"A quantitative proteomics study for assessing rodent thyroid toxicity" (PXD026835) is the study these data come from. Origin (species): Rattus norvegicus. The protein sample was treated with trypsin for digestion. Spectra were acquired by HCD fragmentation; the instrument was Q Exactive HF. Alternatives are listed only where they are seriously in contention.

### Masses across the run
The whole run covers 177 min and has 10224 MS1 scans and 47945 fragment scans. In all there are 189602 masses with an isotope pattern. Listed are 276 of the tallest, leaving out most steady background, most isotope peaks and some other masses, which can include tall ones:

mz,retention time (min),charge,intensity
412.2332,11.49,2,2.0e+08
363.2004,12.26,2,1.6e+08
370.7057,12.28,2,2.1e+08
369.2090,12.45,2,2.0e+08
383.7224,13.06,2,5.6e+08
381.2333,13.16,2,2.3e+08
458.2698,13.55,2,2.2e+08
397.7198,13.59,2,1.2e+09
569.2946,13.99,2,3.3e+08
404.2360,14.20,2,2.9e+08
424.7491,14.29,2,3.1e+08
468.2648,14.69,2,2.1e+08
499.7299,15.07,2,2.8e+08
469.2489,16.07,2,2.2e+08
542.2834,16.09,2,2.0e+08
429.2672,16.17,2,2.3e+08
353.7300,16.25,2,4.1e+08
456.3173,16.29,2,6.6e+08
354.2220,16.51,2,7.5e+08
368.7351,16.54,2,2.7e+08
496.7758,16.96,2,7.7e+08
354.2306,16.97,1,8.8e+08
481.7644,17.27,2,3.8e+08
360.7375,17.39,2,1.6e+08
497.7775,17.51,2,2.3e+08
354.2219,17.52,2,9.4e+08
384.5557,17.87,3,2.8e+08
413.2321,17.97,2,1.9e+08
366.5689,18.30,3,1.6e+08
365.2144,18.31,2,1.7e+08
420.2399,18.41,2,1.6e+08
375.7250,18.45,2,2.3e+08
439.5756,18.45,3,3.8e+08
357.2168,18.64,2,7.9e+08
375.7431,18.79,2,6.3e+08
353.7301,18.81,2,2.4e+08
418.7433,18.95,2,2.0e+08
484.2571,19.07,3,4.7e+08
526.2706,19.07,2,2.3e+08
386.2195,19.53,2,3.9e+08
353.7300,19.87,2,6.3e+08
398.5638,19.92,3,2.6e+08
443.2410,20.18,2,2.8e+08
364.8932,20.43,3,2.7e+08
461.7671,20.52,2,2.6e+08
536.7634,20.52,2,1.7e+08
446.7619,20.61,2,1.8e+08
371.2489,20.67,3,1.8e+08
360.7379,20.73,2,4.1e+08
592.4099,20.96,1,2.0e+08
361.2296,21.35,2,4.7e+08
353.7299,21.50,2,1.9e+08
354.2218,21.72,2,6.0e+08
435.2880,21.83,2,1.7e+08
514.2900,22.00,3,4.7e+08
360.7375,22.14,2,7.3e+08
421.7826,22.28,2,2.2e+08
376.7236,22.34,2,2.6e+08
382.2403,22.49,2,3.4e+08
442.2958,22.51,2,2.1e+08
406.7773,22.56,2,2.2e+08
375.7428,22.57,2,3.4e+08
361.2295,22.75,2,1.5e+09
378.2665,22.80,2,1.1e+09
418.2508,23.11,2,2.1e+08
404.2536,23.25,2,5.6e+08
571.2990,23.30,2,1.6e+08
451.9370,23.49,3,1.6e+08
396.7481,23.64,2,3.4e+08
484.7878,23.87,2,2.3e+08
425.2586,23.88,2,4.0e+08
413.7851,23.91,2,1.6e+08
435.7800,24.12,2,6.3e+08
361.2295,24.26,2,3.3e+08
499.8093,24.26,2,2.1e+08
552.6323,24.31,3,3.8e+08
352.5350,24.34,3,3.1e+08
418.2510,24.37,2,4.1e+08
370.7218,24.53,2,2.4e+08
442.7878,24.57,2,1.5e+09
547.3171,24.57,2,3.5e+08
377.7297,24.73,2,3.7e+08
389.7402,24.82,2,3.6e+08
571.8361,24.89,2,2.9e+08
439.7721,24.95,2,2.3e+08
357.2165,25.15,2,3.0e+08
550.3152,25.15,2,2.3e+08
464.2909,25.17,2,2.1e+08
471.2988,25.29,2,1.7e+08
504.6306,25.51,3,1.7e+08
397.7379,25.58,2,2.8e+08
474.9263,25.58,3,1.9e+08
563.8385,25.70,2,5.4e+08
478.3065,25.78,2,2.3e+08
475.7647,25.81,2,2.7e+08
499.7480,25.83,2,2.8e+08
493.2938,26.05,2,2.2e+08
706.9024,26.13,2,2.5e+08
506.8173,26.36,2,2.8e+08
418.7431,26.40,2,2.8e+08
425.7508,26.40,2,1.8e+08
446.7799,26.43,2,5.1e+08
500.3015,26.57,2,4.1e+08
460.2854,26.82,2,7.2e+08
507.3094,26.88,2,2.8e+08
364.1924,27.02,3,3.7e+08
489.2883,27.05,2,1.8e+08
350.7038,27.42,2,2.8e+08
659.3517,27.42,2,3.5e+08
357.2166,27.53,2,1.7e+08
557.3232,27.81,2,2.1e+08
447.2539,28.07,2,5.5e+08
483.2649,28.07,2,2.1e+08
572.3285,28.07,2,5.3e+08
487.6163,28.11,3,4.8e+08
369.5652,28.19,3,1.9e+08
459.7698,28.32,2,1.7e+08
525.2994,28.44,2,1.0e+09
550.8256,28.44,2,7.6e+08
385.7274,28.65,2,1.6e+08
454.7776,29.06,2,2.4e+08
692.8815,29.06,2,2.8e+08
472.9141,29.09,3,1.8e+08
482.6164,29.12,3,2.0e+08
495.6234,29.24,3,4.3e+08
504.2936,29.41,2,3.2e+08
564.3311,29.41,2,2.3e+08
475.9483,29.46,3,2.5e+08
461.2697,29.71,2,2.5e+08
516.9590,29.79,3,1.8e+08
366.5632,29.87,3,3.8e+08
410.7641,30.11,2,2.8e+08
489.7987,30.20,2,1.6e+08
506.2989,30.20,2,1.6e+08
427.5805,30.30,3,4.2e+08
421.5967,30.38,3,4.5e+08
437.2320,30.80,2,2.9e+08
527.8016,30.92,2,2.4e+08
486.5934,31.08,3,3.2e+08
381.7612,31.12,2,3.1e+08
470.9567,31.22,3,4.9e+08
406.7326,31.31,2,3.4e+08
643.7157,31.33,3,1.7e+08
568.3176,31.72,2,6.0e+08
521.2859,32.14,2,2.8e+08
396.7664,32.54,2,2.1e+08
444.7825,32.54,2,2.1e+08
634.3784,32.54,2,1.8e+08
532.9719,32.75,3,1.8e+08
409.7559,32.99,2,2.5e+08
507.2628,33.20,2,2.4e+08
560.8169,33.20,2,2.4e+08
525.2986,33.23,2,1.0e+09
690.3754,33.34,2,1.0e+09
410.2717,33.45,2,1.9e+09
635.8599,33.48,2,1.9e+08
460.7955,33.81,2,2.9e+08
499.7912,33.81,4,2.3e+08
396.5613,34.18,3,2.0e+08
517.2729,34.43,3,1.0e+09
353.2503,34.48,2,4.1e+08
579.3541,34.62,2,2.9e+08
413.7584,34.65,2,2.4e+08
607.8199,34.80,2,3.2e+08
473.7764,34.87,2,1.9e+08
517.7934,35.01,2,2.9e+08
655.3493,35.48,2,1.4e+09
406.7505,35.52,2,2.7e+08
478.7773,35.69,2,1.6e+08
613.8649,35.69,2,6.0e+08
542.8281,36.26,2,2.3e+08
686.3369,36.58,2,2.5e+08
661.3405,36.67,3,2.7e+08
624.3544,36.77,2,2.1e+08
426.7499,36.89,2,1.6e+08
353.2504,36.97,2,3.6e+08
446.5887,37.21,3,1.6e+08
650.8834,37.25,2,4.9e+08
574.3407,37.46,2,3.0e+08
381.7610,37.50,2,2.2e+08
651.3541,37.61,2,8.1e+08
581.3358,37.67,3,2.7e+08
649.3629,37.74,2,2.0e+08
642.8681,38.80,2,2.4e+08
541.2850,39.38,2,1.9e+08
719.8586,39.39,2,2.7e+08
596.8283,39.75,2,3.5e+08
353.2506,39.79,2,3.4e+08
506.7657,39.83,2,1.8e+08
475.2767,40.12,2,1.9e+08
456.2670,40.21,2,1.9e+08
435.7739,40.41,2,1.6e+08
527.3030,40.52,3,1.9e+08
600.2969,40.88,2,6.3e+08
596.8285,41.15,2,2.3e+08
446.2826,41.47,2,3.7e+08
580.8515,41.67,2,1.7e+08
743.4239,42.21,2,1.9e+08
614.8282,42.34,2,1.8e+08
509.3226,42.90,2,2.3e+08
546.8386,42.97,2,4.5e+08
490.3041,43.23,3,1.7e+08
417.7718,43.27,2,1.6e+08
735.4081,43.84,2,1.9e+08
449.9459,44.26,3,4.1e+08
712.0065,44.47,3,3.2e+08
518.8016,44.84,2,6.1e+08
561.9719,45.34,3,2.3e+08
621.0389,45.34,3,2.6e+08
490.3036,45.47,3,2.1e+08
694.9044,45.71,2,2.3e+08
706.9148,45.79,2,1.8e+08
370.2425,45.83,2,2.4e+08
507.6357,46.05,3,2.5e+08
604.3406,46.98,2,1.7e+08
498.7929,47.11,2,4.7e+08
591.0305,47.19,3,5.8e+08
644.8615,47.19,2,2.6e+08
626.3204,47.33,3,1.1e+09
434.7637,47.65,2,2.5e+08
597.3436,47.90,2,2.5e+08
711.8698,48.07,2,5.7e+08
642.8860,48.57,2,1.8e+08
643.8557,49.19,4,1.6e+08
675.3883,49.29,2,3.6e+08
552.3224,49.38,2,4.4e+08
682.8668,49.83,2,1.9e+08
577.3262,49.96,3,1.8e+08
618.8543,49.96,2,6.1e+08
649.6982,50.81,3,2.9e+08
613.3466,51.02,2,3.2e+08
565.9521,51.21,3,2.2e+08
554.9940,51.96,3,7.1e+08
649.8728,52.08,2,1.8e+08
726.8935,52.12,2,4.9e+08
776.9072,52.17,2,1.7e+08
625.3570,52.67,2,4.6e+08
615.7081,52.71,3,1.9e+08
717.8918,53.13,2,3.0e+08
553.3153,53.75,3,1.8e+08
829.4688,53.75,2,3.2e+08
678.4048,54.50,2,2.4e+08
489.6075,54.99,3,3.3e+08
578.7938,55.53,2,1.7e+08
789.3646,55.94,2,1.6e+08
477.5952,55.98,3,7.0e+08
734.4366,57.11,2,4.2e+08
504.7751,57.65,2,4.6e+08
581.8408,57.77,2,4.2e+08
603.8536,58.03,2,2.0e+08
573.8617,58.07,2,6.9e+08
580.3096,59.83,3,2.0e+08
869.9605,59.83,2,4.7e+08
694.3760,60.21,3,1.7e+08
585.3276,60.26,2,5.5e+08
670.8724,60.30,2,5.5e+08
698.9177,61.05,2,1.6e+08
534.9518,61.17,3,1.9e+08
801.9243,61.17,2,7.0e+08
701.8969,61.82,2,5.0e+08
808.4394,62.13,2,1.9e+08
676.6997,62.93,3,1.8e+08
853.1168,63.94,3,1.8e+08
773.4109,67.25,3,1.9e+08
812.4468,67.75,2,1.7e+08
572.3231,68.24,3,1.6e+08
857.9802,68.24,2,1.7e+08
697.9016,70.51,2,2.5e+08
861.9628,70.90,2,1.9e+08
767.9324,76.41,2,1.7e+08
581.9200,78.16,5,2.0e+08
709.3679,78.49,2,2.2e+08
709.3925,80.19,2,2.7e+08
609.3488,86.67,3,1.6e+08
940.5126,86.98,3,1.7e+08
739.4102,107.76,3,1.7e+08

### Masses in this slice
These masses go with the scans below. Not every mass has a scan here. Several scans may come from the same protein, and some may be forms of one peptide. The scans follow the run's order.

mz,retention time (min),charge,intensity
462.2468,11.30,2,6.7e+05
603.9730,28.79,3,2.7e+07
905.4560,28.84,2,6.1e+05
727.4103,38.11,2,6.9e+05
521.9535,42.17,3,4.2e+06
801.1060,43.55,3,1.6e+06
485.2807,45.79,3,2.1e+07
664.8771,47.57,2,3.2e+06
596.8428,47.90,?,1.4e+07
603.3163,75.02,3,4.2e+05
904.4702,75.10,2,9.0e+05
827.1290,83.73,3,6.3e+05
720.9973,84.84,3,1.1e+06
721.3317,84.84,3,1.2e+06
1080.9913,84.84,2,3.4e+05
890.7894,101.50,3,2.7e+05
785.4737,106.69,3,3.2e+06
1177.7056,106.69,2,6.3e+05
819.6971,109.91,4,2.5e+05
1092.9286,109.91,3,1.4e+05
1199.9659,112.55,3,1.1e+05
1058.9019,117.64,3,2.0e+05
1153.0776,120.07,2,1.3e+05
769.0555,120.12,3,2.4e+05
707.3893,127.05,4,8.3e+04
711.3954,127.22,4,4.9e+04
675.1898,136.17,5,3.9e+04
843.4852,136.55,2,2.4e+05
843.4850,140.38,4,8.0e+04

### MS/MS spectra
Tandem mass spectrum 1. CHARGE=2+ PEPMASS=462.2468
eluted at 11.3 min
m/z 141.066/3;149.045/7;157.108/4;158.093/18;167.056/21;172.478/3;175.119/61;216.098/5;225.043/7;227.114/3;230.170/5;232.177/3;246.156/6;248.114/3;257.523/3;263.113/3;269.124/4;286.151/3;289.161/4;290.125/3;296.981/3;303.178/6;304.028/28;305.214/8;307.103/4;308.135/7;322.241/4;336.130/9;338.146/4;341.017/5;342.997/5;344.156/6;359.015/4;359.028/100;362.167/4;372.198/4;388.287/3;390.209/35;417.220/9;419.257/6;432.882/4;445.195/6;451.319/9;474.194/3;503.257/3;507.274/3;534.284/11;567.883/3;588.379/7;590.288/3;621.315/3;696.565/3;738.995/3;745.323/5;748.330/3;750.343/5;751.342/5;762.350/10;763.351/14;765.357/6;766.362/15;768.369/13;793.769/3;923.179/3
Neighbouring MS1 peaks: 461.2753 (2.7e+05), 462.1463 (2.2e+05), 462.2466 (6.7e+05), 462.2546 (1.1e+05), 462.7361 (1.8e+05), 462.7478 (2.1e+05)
Top hit: no reliable match

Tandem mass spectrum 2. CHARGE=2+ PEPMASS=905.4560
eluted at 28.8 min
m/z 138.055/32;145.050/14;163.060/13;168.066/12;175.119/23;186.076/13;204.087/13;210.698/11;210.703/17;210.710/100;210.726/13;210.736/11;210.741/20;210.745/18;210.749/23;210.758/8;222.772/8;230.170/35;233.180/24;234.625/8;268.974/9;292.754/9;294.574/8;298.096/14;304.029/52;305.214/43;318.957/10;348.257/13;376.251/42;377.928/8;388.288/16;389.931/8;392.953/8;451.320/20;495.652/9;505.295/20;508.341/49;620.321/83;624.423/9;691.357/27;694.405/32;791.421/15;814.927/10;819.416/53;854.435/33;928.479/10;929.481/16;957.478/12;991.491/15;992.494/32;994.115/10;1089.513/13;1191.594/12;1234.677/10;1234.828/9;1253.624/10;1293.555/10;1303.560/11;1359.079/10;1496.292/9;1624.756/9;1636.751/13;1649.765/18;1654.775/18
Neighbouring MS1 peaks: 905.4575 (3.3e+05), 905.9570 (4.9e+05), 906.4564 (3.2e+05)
Top hit: [TMTpro]-AEDAQHC[Carbamidomethyl]GEGK[TMTpro] (99%)
Source protein: Sodium-coupled neutral amino acid transporter 3 (Slc38a3, Q9JHZ9)
Labelled peaks:
  305.214 intact tag
  348.257 a1
  376.251 b1
  451.320 y1
  505.295 b2
  508.341 y2
  620.321 b3
  691.357 b4
  694.405 y4
  791.421 a5
  819.416 b5
  854.435 y5
  991.491 y6

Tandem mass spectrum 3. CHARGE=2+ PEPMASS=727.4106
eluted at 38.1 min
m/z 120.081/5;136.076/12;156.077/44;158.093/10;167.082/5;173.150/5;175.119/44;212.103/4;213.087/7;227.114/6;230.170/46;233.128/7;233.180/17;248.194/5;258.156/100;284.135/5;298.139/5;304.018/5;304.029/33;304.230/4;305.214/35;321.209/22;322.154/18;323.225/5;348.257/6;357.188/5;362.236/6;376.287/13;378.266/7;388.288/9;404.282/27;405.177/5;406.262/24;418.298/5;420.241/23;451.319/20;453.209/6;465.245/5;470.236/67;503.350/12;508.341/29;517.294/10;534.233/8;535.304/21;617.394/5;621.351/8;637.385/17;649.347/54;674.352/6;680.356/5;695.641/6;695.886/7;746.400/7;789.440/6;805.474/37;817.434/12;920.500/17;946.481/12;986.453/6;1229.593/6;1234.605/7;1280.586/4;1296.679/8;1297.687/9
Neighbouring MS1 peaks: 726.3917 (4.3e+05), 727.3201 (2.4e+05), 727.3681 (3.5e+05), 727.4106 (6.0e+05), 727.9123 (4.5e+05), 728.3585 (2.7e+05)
Top hit: [TMTpro]-TENPAEGK[TMTpro] (99%)
Source protein: Matrin-3 (Matr3, P43244)
Labelled peaks:
  298.139 internal PAE
  305.214 intact tag
  378.266 a1
  406.262 b1
  451.319 y1
  508.341 y2
  517.294 b2-H2O
  535.304 b2
  621.351 a3
  637.385 y3
  649.347 b3
  746.400 b4
  789.440 a5
  805.474 y5
  817.434 b5
  946.481 b6

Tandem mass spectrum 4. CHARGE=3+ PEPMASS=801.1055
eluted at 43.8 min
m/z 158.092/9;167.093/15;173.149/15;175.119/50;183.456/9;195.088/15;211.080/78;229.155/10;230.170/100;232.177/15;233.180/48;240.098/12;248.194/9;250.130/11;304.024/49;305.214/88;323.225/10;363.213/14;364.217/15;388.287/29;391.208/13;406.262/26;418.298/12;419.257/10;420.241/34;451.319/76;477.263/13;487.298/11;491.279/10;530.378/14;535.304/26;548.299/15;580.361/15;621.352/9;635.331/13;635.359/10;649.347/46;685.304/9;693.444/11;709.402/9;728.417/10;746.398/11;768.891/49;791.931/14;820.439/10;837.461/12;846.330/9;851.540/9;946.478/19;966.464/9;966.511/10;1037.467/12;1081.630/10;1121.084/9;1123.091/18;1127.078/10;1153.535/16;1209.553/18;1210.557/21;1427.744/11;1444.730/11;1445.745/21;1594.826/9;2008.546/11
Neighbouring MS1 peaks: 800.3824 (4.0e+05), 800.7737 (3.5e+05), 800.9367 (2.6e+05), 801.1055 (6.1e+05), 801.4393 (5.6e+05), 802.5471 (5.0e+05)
Compared with scan 3, the neutral mass is about 947.49 Da heavier. Recurring here: that scan's b1, b2, b3, b4, b6 and y1.
Top hit: [TMTpro]-TENPAEGK[TMTpro]EQEEK[TMTpro] (99%)
Source protein: Matrin-3 (Matr3, P43244)
Labelled peaks:
  305.214 intact tag
  406.262 b1
  451.319 y1
  535.304 b2
  580.361 y2
  621.352 a3
  649.347 b3
  709.402 y3
  728.417 y7 2+
  746.398 b4
  820.439 y4-NH3
  837.461 y4
  946.478 b6
  966.511 y5

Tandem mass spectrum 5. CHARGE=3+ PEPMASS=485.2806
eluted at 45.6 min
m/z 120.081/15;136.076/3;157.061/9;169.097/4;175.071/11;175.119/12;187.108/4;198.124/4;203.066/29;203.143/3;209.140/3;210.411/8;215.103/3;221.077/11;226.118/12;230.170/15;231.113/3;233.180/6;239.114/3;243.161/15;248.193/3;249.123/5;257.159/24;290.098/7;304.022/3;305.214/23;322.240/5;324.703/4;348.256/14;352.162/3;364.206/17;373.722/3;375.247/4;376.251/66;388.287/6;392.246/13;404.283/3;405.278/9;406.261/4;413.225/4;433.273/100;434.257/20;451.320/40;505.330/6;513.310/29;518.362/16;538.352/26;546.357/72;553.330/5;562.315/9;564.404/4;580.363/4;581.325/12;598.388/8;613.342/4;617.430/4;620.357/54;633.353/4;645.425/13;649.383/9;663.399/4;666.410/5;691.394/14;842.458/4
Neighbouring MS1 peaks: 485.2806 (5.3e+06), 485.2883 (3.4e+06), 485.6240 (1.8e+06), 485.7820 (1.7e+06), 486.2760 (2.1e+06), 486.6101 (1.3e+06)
Top hit: [TMTpro]-AHVDEFK[TMTpro] (99%)
Source protein: UTP--glucose-1-phosphate uridylyltransferase (Ugp2, A0A9K3Y8H8)
Labelled peaks:
  120.081 F immonium
  257.159 b2 2+
  305.214 intact tag
  348.256 a1
  352.162 internal HVD
  364.206 b4 2+
  376.251 b1
  451.320 y1
  513.310 b2
  598.388 y2
  842.458 y4

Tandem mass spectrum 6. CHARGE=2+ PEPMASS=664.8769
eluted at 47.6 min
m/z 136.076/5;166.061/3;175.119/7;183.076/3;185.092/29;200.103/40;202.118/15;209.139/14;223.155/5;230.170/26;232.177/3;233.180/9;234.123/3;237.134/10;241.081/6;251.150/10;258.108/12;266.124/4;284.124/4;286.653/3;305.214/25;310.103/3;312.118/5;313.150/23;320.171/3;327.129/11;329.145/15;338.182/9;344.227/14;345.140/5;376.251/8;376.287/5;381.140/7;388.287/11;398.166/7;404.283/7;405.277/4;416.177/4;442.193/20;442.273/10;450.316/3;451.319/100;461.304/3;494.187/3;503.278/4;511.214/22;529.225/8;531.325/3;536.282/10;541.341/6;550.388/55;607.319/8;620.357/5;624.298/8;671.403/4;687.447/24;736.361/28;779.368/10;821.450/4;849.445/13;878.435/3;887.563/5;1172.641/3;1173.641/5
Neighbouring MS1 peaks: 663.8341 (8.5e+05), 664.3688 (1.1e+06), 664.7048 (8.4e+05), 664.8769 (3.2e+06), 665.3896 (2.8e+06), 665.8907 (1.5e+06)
Top hit: [Acetyl]-AAQESLHVK[TMTpro] (99%)
Source protein: L-serine dehydratase/L-threonine deaminase (Sds, P09367)
Labelled peaks:
  185.092 b2
  200.103 internal AQ
  209.139 internal HV-CO
  223.155 internal LH-CO
  237.134 internal HV
  251.150 internal LH
  258.108 internal QE
  305.214 intact tag
  313.150 b3
  320.171 internal SLH-H2O
  327.129 internal QES-H2O
  329.145 internal AQE
  338.182 internal SLH
  345.140 internal QES
  416.177 internal AQES
  442.193 b4
  451.319 y1
  511.214 b5-H2O
  529.225 b5
  550.388 y2
  624.298 b6-H2O
  687.447 y3
  779.368 b7
  878.435 b8
  887.563 y5

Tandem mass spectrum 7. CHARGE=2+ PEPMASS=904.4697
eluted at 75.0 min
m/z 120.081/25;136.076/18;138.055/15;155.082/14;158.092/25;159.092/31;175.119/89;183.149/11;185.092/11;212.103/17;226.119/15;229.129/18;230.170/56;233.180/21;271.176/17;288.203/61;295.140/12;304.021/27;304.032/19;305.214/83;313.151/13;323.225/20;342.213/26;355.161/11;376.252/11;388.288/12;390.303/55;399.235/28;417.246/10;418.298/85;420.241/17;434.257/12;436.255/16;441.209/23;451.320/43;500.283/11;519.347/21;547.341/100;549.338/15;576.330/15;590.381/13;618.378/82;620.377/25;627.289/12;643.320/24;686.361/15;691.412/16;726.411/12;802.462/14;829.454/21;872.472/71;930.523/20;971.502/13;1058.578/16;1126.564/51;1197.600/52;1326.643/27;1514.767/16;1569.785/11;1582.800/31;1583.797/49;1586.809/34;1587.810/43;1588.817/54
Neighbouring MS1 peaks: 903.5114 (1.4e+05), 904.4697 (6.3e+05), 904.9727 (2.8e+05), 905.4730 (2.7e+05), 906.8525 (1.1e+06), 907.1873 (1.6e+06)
Top hit: [TMTpro]-LEAPSQQWM[Oxidation]ELR (99%)
Source protein: 5-hydroxyisourate hydrolase (RGD1309350_predicted, A6HXK1)
Labelled peaks:
  158.092 y1-NH3
  159.092 W immonium
  175.119 y1
  271.176 y2-NH3
  288.203 y2
  295.140 internal PSQ-H2O
  305.214 intact tag
  313.151 internal PSQ
  390.303 a1
  399.235 y3-H2O
  417.246 y3
  418.298 b1
  441.209 internal PSQQ
  500.283 y4-CH4SO
  519.347 a2
  547.341 b2
  590.381 a3
  618.378 b3
  627.289 internal PSQQW
  686.361 y5-CH4SO
  802.462 b5
  872.472 prec-CH4SO 2+
  930.523 b6
  1058.578 b7
  1126.564 y9-CH4SO
  1197.600 y10-CH4SO
  1326.643 y11-CH4SO

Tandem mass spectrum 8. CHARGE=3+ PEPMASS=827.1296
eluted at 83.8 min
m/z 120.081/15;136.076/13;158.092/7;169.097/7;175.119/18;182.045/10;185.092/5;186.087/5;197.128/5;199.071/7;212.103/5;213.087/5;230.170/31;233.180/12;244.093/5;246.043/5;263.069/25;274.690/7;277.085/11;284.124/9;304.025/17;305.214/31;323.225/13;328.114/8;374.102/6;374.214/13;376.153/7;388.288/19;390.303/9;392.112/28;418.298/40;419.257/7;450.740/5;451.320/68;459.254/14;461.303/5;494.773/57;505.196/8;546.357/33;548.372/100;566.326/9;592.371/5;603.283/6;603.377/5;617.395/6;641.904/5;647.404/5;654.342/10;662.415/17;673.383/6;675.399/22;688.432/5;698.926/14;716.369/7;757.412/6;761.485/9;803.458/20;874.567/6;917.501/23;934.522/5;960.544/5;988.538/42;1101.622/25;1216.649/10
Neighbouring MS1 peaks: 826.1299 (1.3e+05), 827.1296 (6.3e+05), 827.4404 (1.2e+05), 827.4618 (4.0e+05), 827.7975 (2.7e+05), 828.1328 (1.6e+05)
Top hit: [TMTpro]-LQEQNAIDM[Oxidation]EIIVNPK[TMTpro] (99%)
Source protein: UTP--glucose-1-phosphate uridylyltransferase (Ugp2, A0A9K3Y8H8)
Labelled peaks:
  158.092 internal NA-CO
  186.087 internal NA
  212.103 internal NP
  263.069 internal DM[Oxidation]
  274.690 y2 2+
  277.085 internal M[Oxidation]E
  305.214 intact tag
  374.102 internal DM[Oxidation]E-H2O
  376.153 internal IDM[Oxidation]
  390.303 a1
  392.112 internal DM[Oxidation]E
  418.298 b1
  451.320 y1
  505.196 internal IDM[Oxidation]E
  546.357 b2
  548.372 y2
  647.404 a3
  662.415 y3
  675.399 b3
  761.485 y4
  803.458 b4
  874.567 y5
  917.501 b5
  960.544 a6
  988.538 b6
  1101.622 b7
  1216.649 b8

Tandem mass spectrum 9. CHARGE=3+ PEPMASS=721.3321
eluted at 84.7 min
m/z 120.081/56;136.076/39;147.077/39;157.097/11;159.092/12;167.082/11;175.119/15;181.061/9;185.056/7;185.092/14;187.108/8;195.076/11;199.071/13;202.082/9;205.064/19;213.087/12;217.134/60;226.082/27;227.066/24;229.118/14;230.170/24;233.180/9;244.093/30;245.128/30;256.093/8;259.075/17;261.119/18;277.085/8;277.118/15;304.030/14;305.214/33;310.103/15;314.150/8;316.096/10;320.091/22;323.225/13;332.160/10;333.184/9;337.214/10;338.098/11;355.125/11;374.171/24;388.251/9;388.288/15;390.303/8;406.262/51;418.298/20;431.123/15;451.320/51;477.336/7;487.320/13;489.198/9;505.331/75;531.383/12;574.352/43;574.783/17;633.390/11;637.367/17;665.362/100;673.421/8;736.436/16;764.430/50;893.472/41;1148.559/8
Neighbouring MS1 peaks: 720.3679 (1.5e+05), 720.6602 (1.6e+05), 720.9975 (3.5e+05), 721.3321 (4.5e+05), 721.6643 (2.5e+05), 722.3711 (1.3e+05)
Top hit: [TMTpro]-TVC[Carbamidomethyl]VEM[Oxidation]GDVESPFENQ isolated at M+1 (90%)
Source protein: 4-trimethylaminobutyraldehyde dehydrogenase (Aldh9a1, A0A0G2JSI1)
Labelled peaks:
  120.081 F immonium
  147.077 y1
  244.093 y2-NH3
  261.119 y2
  305.214 intact tag
  314.150 internal SPF-H2O
  320.091 internal M[Oxidation]GD
  332.160 internal SPF
  374.171 internal PFE
  406.262 b1
  477.336 a2
  487.320 b2-H2O
  505.331 b2
  637.367 a3
  665.362 b3
  736.436 a4
  764.430 b4
  893.472 b5
  1148.559 b8-CH4SO

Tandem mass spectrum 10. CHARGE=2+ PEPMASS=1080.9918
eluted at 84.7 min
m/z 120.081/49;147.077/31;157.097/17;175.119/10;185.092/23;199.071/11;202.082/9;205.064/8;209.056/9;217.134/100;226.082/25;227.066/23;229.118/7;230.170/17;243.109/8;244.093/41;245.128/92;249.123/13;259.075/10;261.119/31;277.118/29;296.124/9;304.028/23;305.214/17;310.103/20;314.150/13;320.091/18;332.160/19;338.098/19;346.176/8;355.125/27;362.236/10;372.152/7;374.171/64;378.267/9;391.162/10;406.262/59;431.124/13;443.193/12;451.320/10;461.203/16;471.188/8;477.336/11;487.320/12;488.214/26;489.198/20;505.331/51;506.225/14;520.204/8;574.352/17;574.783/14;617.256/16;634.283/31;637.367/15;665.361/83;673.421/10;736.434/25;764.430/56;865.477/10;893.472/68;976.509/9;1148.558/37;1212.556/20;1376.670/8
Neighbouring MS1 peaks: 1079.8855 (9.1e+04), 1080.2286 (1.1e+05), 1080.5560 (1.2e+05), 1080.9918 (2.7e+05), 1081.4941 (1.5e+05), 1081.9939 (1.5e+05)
Top hit: [TMTpro]-TVC[Carbamidomethyl]VEM[Oxidation]GDVESPFENQ (99%)
Source protein: 4-trimethylaminobutyraldehyde dehydrogenase (Aldh9a1, A0A0G2JSI1)
Labelled peaks:
  120.081 F immonium
  147.077 y1
  243.109 y2-H2O
  244.093 y2-NH3
  261.119 y2
  305.214 intact tag
  314.150 internal SPF-H2O
  320.091 internal M[Oxidation]GD
  332.160 internal SPF
  372.152 y3-H2O
  374.171 internal PFE
  378.267 a1
  391.162 internal FEN
  406.262 b1
  461.203 internal ESPF
  477.336 a2
  487.320 b2-H2O
  488.214 internal VC[Carbamidomethyl]VE
  505.331 b2
  520.204 y4-NH3
  617.256 y5-NH3
  634.283 y5
  637.367 a3
  665.361 b3
  736.434 a4
  764.430 b4
  865.477 a5
  893.472 b5
  976.509 b6-CH4SO
  1148.558 b8-CH4SO
  1212.556 b8
  1376.670 b10-CH4SO

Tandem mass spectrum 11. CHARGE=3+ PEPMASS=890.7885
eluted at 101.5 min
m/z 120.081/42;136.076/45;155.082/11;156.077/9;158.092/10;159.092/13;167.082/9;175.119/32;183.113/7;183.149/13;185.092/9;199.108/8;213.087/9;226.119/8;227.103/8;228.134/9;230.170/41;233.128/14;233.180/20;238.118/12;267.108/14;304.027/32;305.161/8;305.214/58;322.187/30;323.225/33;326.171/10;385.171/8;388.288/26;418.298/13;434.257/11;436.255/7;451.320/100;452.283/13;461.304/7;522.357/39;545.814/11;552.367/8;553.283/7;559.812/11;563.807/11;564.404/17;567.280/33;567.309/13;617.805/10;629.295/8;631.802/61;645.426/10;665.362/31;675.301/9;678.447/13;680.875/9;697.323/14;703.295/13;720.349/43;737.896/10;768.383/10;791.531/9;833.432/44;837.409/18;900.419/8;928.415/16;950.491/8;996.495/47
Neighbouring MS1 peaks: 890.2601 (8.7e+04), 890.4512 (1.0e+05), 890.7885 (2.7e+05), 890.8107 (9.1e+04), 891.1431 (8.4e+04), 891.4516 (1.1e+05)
Top hit: no confident match

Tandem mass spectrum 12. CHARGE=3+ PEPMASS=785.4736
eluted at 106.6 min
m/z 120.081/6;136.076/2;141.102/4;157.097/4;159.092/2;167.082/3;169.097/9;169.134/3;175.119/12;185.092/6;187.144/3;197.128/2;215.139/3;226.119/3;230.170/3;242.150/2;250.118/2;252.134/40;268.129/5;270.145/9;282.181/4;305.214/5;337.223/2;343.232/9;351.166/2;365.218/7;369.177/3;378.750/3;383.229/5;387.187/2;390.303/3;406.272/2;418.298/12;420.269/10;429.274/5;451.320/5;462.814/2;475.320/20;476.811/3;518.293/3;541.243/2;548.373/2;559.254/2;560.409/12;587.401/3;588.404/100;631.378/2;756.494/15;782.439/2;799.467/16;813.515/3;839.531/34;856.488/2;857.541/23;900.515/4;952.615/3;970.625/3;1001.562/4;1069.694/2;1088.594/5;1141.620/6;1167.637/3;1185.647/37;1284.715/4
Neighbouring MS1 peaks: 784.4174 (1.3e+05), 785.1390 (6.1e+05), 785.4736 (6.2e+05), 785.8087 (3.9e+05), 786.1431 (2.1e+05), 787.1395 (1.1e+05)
Top hit: [TMTpro]-LGLPATIVVPSTTPALTIER isolated at M+1 (99%)
Source protein: L-serine dehydratase/L-threonine deaminase (Sds, P09367)
Labelled peaks:
  141.102 internal PA-CO
  157.097 internal PS-CO
  167.082 internal PS-H2O
  169.097 internal PA
  169.134 internal VP-CO
  175.119 y1
  185.092 internal PS
  187.144 internal TI-CO
  197.128 internal VP
  215.139 internal TI
  252.134 internal PAT-H2O
  270.145 internal PAT
  282.181 internal LPA
  305.214 intact tag
  383.229 internal LPAT
  387.187 internal PSTT
  390.303 a1
  418.298 b1
  475.320 b2
  518.293 y4
  560.409 a3
  588.404 b3
  631.378 y5
  756.494 b5
  782.439 y7-NH3
  799.467 y7
  839.531 b6-H2O
  857.541 b6
  900.515 y8
  952.615 b7-H2O
  970.625 b7
  1001.562 y9
  1069.694 b8
  1088.594 y10
  1167.637 y11-H2O
  1185.647 y11
  1284.715 y12

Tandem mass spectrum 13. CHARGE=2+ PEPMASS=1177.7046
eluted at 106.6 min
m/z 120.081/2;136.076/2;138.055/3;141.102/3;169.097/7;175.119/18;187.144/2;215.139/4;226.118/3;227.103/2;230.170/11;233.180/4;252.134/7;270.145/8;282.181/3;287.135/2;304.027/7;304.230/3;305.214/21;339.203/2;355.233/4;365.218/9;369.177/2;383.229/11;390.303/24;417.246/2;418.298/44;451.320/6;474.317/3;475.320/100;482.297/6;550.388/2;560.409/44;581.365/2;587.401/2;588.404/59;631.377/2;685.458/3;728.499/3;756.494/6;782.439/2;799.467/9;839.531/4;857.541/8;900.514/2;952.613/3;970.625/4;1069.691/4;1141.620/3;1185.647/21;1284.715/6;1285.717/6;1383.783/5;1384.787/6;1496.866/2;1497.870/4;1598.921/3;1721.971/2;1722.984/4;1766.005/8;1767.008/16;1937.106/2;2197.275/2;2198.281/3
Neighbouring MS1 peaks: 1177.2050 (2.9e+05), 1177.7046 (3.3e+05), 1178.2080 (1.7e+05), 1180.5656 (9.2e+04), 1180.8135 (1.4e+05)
Top hit: [TMTpro]-LGLPATIVVPSTTPALTIER isolated at M+1 (99%)
Source protein: L-serine dehydratase/L-threonine deaminase (Sds, P09367)
Labelled peaks:
  141.102 internal PA-CO
  169.097 internal PA
  175.119 y1
  187.144 internal TI-CO
  215.139 internal TI
  252.134 internal PAT-H2O
  270.145 internal PAT
  282.181 internal LPA
  287.135 y2-NH3
  305.214 intact tag
  339.203 internal GLPA
  383.229 internal LPAT
  390.303 a1
  417.246 y3
  418.298 b1
  475.320 b2
  482.297 internal PATIV
  560.409 a3
  581.365 internal PATIVV
  588.404 b3
  631.377 y5
  685.458 b4
  728.499 a5
  756.494 b5
  782.439 y7-NH3
  799.467 y7
  839.531 b6-H2O
  857.541 b6
  900.514 y8
  952.613 b7-H2O
  970.625 b7
  1069.691 b8
  1185.647 y11
  1284.715 y12
  1285.717 y12 M+1
  1383.783 y13
  1384.787 y13 M+1
  1496.866 y14
  1497.870 y14 M+1
  1766.005 y17
  1767.008 y17 M+1

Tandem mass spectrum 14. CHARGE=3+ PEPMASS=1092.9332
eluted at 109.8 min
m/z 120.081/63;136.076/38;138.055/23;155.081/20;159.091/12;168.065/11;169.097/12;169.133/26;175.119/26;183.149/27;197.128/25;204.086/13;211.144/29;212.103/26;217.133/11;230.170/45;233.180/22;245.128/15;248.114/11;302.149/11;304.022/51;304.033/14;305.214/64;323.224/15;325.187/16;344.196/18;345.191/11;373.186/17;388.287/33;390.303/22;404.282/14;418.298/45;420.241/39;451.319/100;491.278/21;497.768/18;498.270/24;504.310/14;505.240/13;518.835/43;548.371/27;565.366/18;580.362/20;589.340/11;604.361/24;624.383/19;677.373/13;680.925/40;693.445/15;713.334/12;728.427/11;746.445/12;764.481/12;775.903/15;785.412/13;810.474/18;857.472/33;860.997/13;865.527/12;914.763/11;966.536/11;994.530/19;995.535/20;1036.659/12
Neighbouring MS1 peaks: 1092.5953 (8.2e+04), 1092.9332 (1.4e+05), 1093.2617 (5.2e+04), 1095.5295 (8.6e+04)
Top hit: [TMTpro]-LFYEHPIFSEVISDQEAVTAIEK[TMTpro] isolated at M+3 (90%)
Source protein: L-serine dehydratase/L-threonine deaminase (Sds, P09367)
Labelled peaks:
  120.081 F immonium
  136.076 Y immonium
  305.214 intact tag
  390.303 a1
  418.298 b1
  451.319 y1
  497.768 b5 2+
  498.270 b5 2+ M+1
  565.366 b2
  580.362 y2
  693.445 y3
  728.427 b3
  764.481 y4
  857.472 b4
  865.527 y5
  966.536 a5
  994.530 b5
  995.535 b5 M+1

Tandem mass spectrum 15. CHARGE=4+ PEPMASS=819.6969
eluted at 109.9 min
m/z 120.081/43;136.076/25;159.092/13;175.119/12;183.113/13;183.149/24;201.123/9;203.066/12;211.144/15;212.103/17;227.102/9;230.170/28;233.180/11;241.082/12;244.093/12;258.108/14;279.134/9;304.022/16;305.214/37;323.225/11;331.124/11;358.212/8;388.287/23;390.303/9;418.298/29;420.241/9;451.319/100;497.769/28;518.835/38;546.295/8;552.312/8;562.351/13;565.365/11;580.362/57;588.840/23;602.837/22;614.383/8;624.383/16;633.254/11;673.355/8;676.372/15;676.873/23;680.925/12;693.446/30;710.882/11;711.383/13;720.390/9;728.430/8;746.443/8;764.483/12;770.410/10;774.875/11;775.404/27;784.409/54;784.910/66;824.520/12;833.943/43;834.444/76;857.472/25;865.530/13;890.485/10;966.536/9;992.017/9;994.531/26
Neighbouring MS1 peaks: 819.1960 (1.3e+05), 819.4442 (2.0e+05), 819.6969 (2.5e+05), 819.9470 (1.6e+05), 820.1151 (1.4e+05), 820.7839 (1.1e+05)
Top hit: [TMTpro]-LFYEHPIFSEVISDQEAVTAIEK[TMTpro] isolated at M+2 (99%)
Source protein: L-serine dehydratase/L-threonine deaminase (Sds, P09367)
Labelled peaks:
  120.081 F immonium
  136.076 Y immonium
  183.113 internal IS-H2O
  183.149 internal PI-CO
  201.123 internal IS
  203.066 internal SD
  211.144 internal PI
  244.093 internal DQ
  258.108 internal QE
  305.214 intact tag
  331.124 internal SDQ
  358.212 internal PIF
  390.303 a1
  418.298 b1
  451.319 y1
  497.769 b5 2+
  546.295 b6 2+
  562.351 y2-H2O
  565.365 b2
  580.362 y2
  602.837 b7 2+
  673.355 internal PIFSEV
  676.372 b8 2+
  676.873 b8 2+ M+1
  693.446 y3
  710.882 b9-H2O 2+
  711.383 b9-H2O 2+ M+1
  728.430 b3
  764.483 y4
  775.404 b10-H2O 2+
  784.409 b10 2+
  784.910 b10 2+ M+1
  833.943 b11 2+
  834.444 b11 2+ M+1
  857.472 b4
  865.530 y5
  890.485 b12 2+
  966.536 a5
  994.531 b5

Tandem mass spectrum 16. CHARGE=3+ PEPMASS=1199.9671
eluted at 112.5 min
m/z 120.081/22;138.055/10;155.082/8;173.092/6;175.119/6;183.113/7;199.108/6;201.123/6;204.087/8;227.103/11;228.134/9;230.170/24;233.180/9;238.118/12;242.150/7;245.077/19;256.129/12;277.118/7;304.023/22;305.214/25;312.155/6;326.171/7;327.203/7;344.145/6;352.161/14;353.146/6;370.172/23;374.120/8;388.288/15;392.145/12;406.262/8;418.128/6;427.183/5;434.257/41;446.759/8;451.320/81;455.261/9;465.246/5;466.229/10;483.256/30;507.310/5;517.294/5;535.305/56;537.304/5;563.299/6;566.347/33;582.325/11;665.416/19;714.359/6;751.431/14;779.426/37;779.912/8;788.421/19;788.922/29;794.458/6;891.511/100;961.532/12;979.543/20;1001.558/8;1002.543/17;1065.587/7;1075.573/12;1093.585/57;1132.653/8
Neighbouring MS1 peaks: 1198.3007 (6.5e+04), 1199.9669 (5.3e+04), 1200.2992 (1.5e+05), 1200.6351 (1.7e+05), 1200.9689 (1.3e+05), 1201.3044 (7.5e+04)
Top hit: [TMTpro]-ETPFLSNPGTNLVFEDEVTALQPEVDK[TMTpro] (90%)
Source protein: 5'-nucleotidase (Nt5e, P21588)
Labelled peaks:
  120.081 F immonium
  155.082 internal PG
  173.092 internal TA
  183.113 internal LS-H2O
  199.108 internal TP
  201.123 internal LS
  227.103 internal PE
  228.134 internal NL
  238.118 internal PGT-H2O
  242.150 internal LQ
  245.077 internal ED
  256.129 internal PGT
  277.118 internal FE
  305.214 intact tag
  326.171 internal PEV
  327.203 internal NLV
  344.145 internal DEV
  370.172 internal NPGT
  374.120 internal EDE
  392.145 internal FED
  406.262 a1
  434.257 b1
  451.320 y1
  483.256 internal PGTNL
  507.310 a2
  517.294 b2-H2O
  535.305 b2
  566.347 y2
  582.325 internal PGTNLV
  665.416 y3
  751.431 a4
  779.426 b4
  794.458 y4
  891.511 y5
  961.532 b6-H2O
  979.543 b6
  1001.558 y6-H2O
  1002.543 y6-NH3
  1065.587 a7
  1075.573 b7-H2O
  1093.585 b7
  1132.653 y7

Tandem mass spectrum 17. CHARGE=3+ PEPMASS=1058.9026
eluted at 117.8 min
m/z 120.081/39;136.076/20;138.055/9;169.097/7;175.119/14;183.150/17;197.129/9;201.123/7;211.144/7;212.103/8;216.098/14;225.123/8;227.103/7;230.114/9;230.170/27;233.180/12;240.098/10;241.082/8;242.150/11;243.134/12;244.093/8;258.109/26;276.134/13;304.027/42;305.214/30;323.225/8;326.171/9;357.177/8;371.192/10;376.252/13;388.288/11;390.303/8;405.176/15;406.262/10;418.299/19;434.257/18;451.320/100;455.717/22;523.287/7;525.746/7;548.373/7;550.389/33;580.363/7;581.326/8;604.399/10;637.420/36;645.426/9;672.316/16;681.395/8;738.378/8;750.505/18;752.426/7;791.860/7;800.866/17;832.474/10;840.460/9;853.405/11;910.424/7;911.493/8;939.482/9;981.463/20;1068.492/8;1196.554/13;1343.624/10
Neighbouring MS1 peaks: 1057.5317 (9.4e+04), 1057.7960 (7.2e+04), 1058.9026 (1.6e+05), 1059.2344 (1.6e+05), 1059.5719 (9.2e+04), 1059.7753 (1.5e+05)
Top hit: [TMTpro]-AM[Oxidation]SQDGASQFQEVILQELELSVK[TMTpro] (99%)
Source protein: UTP--glucose-1-phosphate uridylyltransferase (Ugp2, A0A9K3Y8H8)
Labelled peaks:
  120.081 F immonium
  216.098 internal GAS
  244.093 internal DGA
  305.214 intact tag
  357.177 internal QEV
  371.192 internal LQE
  376.252 b1
  405.176 internal FQE
  451.320 y1
  523.287 b2
  550.389 y2
  637.420 y3
  738.378 b4
  750.505 y4
  853.405 b5
  910.424 b6
  981.463 b7
  1068.492 b8
  1196.554 b9
  1343.624 b10

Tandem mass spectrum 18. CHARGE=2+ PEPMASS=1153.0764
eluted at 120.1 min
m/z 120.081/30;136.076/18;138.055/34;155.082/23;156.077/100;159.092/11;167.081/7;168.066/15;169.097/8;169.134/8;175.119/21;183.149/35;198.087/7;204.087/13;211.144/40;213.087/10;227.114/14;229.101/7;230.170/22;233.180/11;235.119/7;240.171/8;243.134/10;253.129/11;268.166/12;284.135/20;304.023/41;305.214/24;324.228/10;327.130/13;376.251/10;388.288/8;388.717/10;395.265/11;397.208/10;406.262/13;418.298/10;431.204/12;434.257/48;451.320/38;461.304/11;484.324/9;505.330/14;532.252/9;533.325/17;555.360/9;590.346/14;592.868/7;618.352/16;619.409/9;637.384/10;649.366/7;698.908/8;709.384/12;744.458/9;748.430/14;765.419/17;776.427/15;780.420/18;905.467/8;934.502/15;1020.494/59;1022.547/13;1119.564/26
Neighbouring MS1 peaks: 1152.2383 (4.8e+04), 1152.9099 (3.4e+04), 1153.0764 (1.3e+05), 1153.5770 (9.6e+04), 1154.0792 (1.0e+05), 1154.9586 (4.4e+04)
Top hit: [TMTpro]-EVGWEDVPIIAMETFGAH (99%)
Source protein: L-serine dehydratase/L-threonine deaminase (Sds, P09367)
Labelled peaks:
  120.081 F immonium
  156.077 y1
  159.092 W immonium
  227.114 y2
  284.135 y3
  305.214 intact tag
  324.228 internal PII
  395.265 internal PIIA
  406.262 a1
  431.204 y4
  434.257 b1
  505.330 a2
  532.252 y5
  533.325 b2
  590.346 b3
  748.430 a4
  776.427 b4
  905.467 b5
  1020.494 b6
  1119.564 b7

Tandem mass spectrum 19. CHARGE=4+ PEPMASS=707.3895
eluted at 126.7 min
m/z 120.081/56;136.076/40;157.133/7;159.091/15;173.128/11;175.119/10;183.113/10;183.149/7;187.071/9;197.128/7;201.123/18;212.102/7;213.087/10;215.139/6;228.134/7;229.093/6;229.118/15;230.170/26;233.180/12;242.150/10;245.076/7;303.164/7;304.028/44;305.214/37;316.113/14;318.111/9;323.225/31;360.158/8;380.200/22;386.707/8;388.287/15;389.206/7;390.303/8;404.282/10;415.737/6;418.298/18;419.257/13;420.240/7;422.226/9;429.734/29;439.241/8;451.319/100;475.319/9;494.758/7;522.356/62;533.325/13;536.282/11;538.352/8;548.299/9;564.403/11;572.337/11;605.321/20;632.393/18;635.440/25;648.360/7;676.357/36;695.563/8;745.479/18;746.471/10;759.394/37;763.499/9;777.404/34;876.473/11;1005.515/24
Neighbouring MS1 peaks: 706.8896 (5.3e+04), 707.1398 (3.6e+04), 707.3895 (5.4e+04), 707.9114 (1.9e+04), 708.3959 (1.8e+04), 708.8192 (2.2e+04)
Top hit: [TMTpro]-NEGATVEVVGEMLDEAIQLAK[TMTpro] isolated at M+2 (99%)
Source protein: L-serine dehydratase/L-threonine deaminase (Sds, P09367)
Labelled peaks:
  305.214 intact tag
  316.113 internal DEA
  318.111 internal GEM
  360.158 internal MLD
  419.257 b1
  451.319 y1
  522.356 y2
  548.299 b2
  605.321 b3
  635.440 y3
  648.360 a4
  676.357 b4
  746.471 y4-NH3
  759.394 b5-H2O
  763.499 y4
  777.404 b5
  876.473 b6
  1005.515 b7

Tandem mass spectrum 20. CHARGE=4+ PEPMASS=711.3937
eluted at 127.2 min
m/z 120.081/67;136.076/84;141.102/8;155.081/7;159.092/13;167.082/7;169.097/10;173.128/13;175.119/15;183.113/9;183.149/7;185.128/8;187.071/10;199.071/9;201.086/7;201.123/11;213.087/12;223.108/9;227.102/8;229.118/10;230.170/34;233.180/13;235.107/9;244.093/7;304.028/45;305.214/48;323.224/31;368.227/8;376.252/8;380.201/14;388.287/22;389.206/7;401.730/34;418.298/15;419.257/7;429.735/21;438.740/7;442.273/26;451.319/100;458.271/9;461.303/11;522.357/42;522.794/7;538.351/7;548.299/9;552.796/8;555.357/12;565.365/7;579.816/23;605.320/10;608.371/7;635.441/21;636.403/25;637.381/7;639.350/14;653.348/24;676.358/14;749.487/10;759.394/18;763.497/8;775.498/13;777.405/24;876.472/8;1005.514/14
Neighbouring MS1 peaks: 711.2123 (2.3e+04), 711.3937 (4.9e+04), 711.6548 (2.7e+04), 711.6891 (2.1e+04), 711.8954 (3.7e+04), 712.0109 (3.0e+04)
Top hit: [TMTpro]-NEGATVEVVGEM[Oxidation]LDEAIQLAK[TMTpro] isolated at M+2 (90%)
Source protein: L-serine dehydratase/L-threonine deaminase (Sds, P09367)
Labelled peaks:
  305.214 intact tag
  419.257 b1
  451.319 y1
  522.357 y2
  548.299 b2
  605.320 b3
  635.441 y3
  676.358 b4
  759.394 b5-H2O
  763.497 y4
  777.405 b5
  876.472 b6
  1005.514 b7

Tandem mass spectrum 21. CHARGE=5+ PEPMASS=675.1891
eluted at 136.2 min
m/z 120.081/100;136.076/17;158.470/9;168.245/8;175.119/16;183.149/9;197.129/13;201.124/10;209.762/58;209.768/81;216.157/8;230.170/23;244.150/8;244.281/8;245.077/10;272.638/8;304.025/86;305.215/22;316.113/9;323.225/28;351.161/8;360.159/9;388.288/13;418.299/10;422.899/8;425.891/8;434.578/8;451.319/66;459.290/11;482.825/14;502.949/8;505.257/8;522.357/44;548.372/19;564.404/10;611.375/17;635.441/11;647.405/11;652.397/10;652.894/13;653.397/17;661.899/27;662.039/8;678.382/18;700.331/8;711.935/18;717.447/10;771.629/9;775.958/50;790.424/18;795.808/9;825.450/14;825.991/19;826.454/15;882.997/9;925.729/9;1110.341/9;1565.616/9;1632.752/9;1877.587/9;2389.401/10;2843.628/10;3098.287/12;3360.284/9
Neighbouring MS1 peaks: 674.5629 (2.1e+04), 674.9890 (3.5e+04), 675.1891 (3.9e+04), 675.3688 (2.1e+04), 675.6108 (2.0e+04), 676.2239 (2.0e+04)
Top hit: [TMTpro]-LK[TMTpro]NEGATVEVVGEMLDEAIQLAK[TMTpro] isolated at M+2 (90%)
Source protein: L-serine dehydratase/L-threonine deaminase (Sds, P09367)
Labelled peaks:
  305.215 intact tag
  316.113 internal DEA
  360.159 internal MLD
  418.299 b1
  451.319 y1
  482.825 b3 2+
  522.357 y2
  611.375 b6 2+
  635.441 y3
  652.894 y9 2+
  653.397 y9 2+ M+1
  661.899 b7 2+
  775.958 b9 2+

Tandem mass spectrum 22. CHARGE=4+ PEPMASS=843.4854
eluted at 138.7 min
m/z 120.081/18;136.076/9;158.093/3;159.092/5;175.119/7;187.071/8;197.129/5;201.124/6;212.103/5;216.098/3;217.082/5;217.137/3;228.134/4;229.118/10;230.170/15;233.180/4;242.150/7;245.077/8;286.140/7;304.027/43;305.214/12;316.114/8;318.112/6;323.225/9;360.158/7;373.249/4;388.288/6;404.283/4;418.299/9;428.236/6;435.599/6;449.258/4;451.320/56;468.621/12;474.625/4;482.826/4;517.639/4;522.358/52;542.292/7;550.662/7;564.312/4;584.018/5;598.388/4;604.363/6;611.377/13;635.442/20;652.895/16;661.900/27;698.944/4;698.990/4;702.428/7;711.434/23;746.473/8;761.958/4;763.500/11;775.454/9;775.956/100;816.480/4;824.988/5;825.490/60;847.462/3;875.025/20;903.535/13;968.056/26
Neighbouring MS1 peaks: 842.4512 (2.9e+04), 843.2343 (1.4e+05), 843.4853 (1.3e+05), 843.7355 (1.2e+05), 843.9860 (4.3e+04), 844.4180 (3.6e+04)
Top hit: [TMTpro]-LK[TMTpro]NEGATVEVVGEMLDEAIQLAK[TMTpro] isolated at M+1 (99%)
Source protein: L-serine dehydratase/L-threonine deaminase (Sds, P09367)
Labelled peaks:
  187.071 internal EG
  201.124 internal TV
  217.082 internal DE-CO
  229.118 internal VE
  242.150 internal IQ
  245.077 internal DE
  286.140 internal VGE
  305.214 intact tag
  316.114 internal DEA
  318.112 internal GEM
  360.158 internal MLD
  418.299 b1
  451.320 y1
  482.826 b3 2+
  522.358 y2
  611.377 b6 2+
  635.442 y3
  652.895 y9 2+
  661.900 b7 2+
  702.428 b8-H2O 2+
  711.434 b8 2+
  746.473 y4-NH3
  763.500 y4
  775.956 b9 2+
  816.480 b10-H2O 2+
  825.490 b10 2+
  875.025 b11 2+
  903.535 b12 2+
  968.056 b13 2+

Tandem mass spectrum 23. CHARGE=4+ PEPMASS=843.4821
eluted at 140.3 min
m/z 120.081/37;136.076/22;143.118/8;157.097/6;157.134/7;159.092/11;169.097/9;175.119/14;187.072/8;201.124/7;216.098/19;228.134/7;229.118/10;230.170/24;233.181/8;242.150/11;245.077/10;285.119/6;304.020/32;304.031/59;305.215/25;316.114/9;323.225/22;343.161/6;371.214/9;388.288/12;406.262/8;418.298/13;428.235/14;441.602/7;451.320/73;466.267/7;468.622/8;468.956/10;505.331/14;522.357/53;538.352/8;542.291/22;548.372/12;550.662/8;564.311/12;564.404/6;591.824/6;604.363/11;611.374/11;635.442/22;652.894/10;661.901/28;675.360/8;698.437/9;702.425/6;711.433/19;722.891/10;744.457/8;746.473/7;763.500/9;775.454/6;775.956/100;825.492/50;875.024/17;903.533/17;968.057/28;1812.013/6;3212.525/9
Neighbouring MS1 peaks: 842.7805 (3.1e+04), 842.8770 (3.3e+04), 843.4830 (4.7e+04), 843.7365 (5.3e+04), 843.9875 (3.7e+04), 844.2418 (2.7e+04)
Top hit: [TMTpro]-LK[TMTpro]NEGATVEVVGEMLDEAIQLAK[TMTpro] isolated at M+1 (99%)
Source protein: L-serine dehydratase/L-threonine deaminase (Sds, P09367)
Labelled peaks:
  157.097 internal VG
  187.072 internal EG
  201.124 internal TV
  229.118 internal VE
  242.150 internal IQ
  245.077 internal DE
  305.215 intact tag
  316.114 internal DEA
  418.298 b1
  451.320 y1
  505.331 y2-NH3
  522.357 y2
  611.374 b6 2+
  635.442 y3
  652.894 y9 2+
  661.901 b7 2+
  702.425 b8-H2O 2+
  711.433 b8 2+
  746.473 y4-NH3
  763.500 y4
  775.956 b9 2+
  825.492 b10 2+
  875.024 b11 2+
  903.533 b12 2+
  968.057 b13 2+

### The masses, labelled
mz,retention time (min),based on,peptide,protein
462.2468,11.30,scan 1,no label,-
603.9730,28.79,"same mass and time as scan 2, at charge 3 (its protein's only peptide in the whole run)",[TMTpro]-AEDAQHC[Carbamidomethyl]GEGK[TMTpro],Slc38a3 (rests on one peptide)
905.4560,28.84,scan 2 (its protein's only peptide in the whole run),[TMTpro]-AEDAQHC[Carbamidomethyl]GEGK[TMTpro],Slc38a3 (rests on one peptide)
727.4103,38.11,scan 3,[TMTpro]-TENPAEGK[TMTpro],Matr3
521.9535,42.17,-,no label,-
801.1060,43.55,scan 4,[TMTpro]-TENPAEGK[TMTpro]EQEEK[TMTpro],Matr3
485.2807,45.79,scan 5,[TMTpro]-AHVDEFK[TMTpro],Ugp2
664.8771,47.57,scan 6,[Acetyl]-AAQESLHVK[TMTpro],Sds
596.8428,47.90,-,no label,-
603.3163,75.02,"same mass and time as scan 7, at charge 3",[TMTpro]-LEAPSQQWM[Oxidation]ELR,5-hydroxyisourate hydrolase (A6HXK1)
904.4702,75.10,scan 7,[TMTpro]-LEAPSQQWM[Oxidation]ELR,5-hydroxyisourate hydrolase (A6HXK1)
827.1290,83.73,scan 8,[TMTpro]-LQEQNAIDM[Oxidation]EIIVNPK[TMTpro],Ugp2
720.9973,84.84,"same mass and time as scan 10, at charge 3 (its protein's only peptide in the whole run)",[TMTpro]-TVC[Carbamidomethyl]VEM[Oxidation]GDVESPFENQ,Aldh9a1 (rests on one peptide)
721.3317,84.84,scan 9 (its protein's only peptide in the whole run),[TMTpro]-TVC[Carbamidomethyl]VEM[Oxidation]GDVESPFENQ isolated at M+1,Aldh9a1 (rests on one peptide)
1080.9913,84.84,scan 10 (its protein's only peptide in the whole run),[TMTpro]-TVC[Carbamidomethyl]VEM[Oxidation]GDVESPFENQ,Aldh9a1 (rests on one peptide)
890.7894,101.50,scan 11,no label,-
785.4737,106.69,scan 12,[TMTpro]-LGLPATIVVPSTTPALTIER isolated at M+1,Sds
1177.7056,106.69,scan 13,[TMTpro]-LGLPATIVVPSTTPALTIER isolated at M+1,Sds
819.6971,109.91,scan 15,[TMTpro]-LFYEHPIFSEVISDQEAVTAIEK[TMTpro] isolated at M+2,Sds
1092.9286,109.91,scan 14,[TMTpro]-LFYEHPIFSEVISDQEAVTAIEK[TMTpro] isolated at M+3,Sds
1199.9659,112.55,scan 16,[TMTpro]-ETPFLSNPGTNLVFEDEVTALQPEVDK[TMTpro],Nt5e
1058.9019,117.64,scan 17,[TMTpro]-AM[Oxidation]SQDGASQFQEVILQELELSVK[TMTpro],Ugp2
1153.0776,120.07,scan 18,[TMTpro]-EVGWEDVPIIAMETFGAH,Sds
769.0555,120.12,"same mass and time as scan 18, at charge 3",[TMTpro]-EVGWEDVPIIAMETFGAH,Sds
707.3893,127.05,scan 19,[TMTpro]-NEGATVEVVGEMLDEAIQLAK[TMTpro] isolated at M+2,Sds
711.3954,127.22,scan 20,[TMTpro]-NEGATVEVVGEM[Oxidation]LDEAIQLAK[TMTpro] isolated at M+2,Sds
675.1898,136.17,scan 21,[TMTpro]-LK[TMTpro]NEGATVEVVGEMLDEAIQLAK[TMTpro] isolated at M+2,Sds
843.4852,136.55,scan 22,[TMTpro]-LK[TMTpro]NEGATVEVVGEMLDEAIQLAK[TMTpro] isolated at M+1,Sds
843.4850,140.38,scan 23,[TMTpro]-LK[TMTpro]NEGATVEVVGEMLDEAIQLAK[TMTpro] isolated at M+1,Sds

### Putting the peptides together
- Scans 3 and 4: 2 peptides of Matrin-3 (Matr3, P43244). These scans cover residues 618-630 of its 845 residues.
- Scans 5, 8 and 17: 3 peptides of UTP--glucose-1-phosphate uridylyltransferase (Ugp2, A0A9K3Y8H8). These scans cover residues 11-33, 313-319 and 342-357 of its 508 residues.
- Scans 6, 12, 13, 14, 15, 18, 19, 20, 21, 22 and 23: 6 peptides of L-serine dehydratase/L-threonine deaminase (Sds, P09367). These scans cover residues 2-10, 115-157, 218-235 and 271-293 of its 363 residues.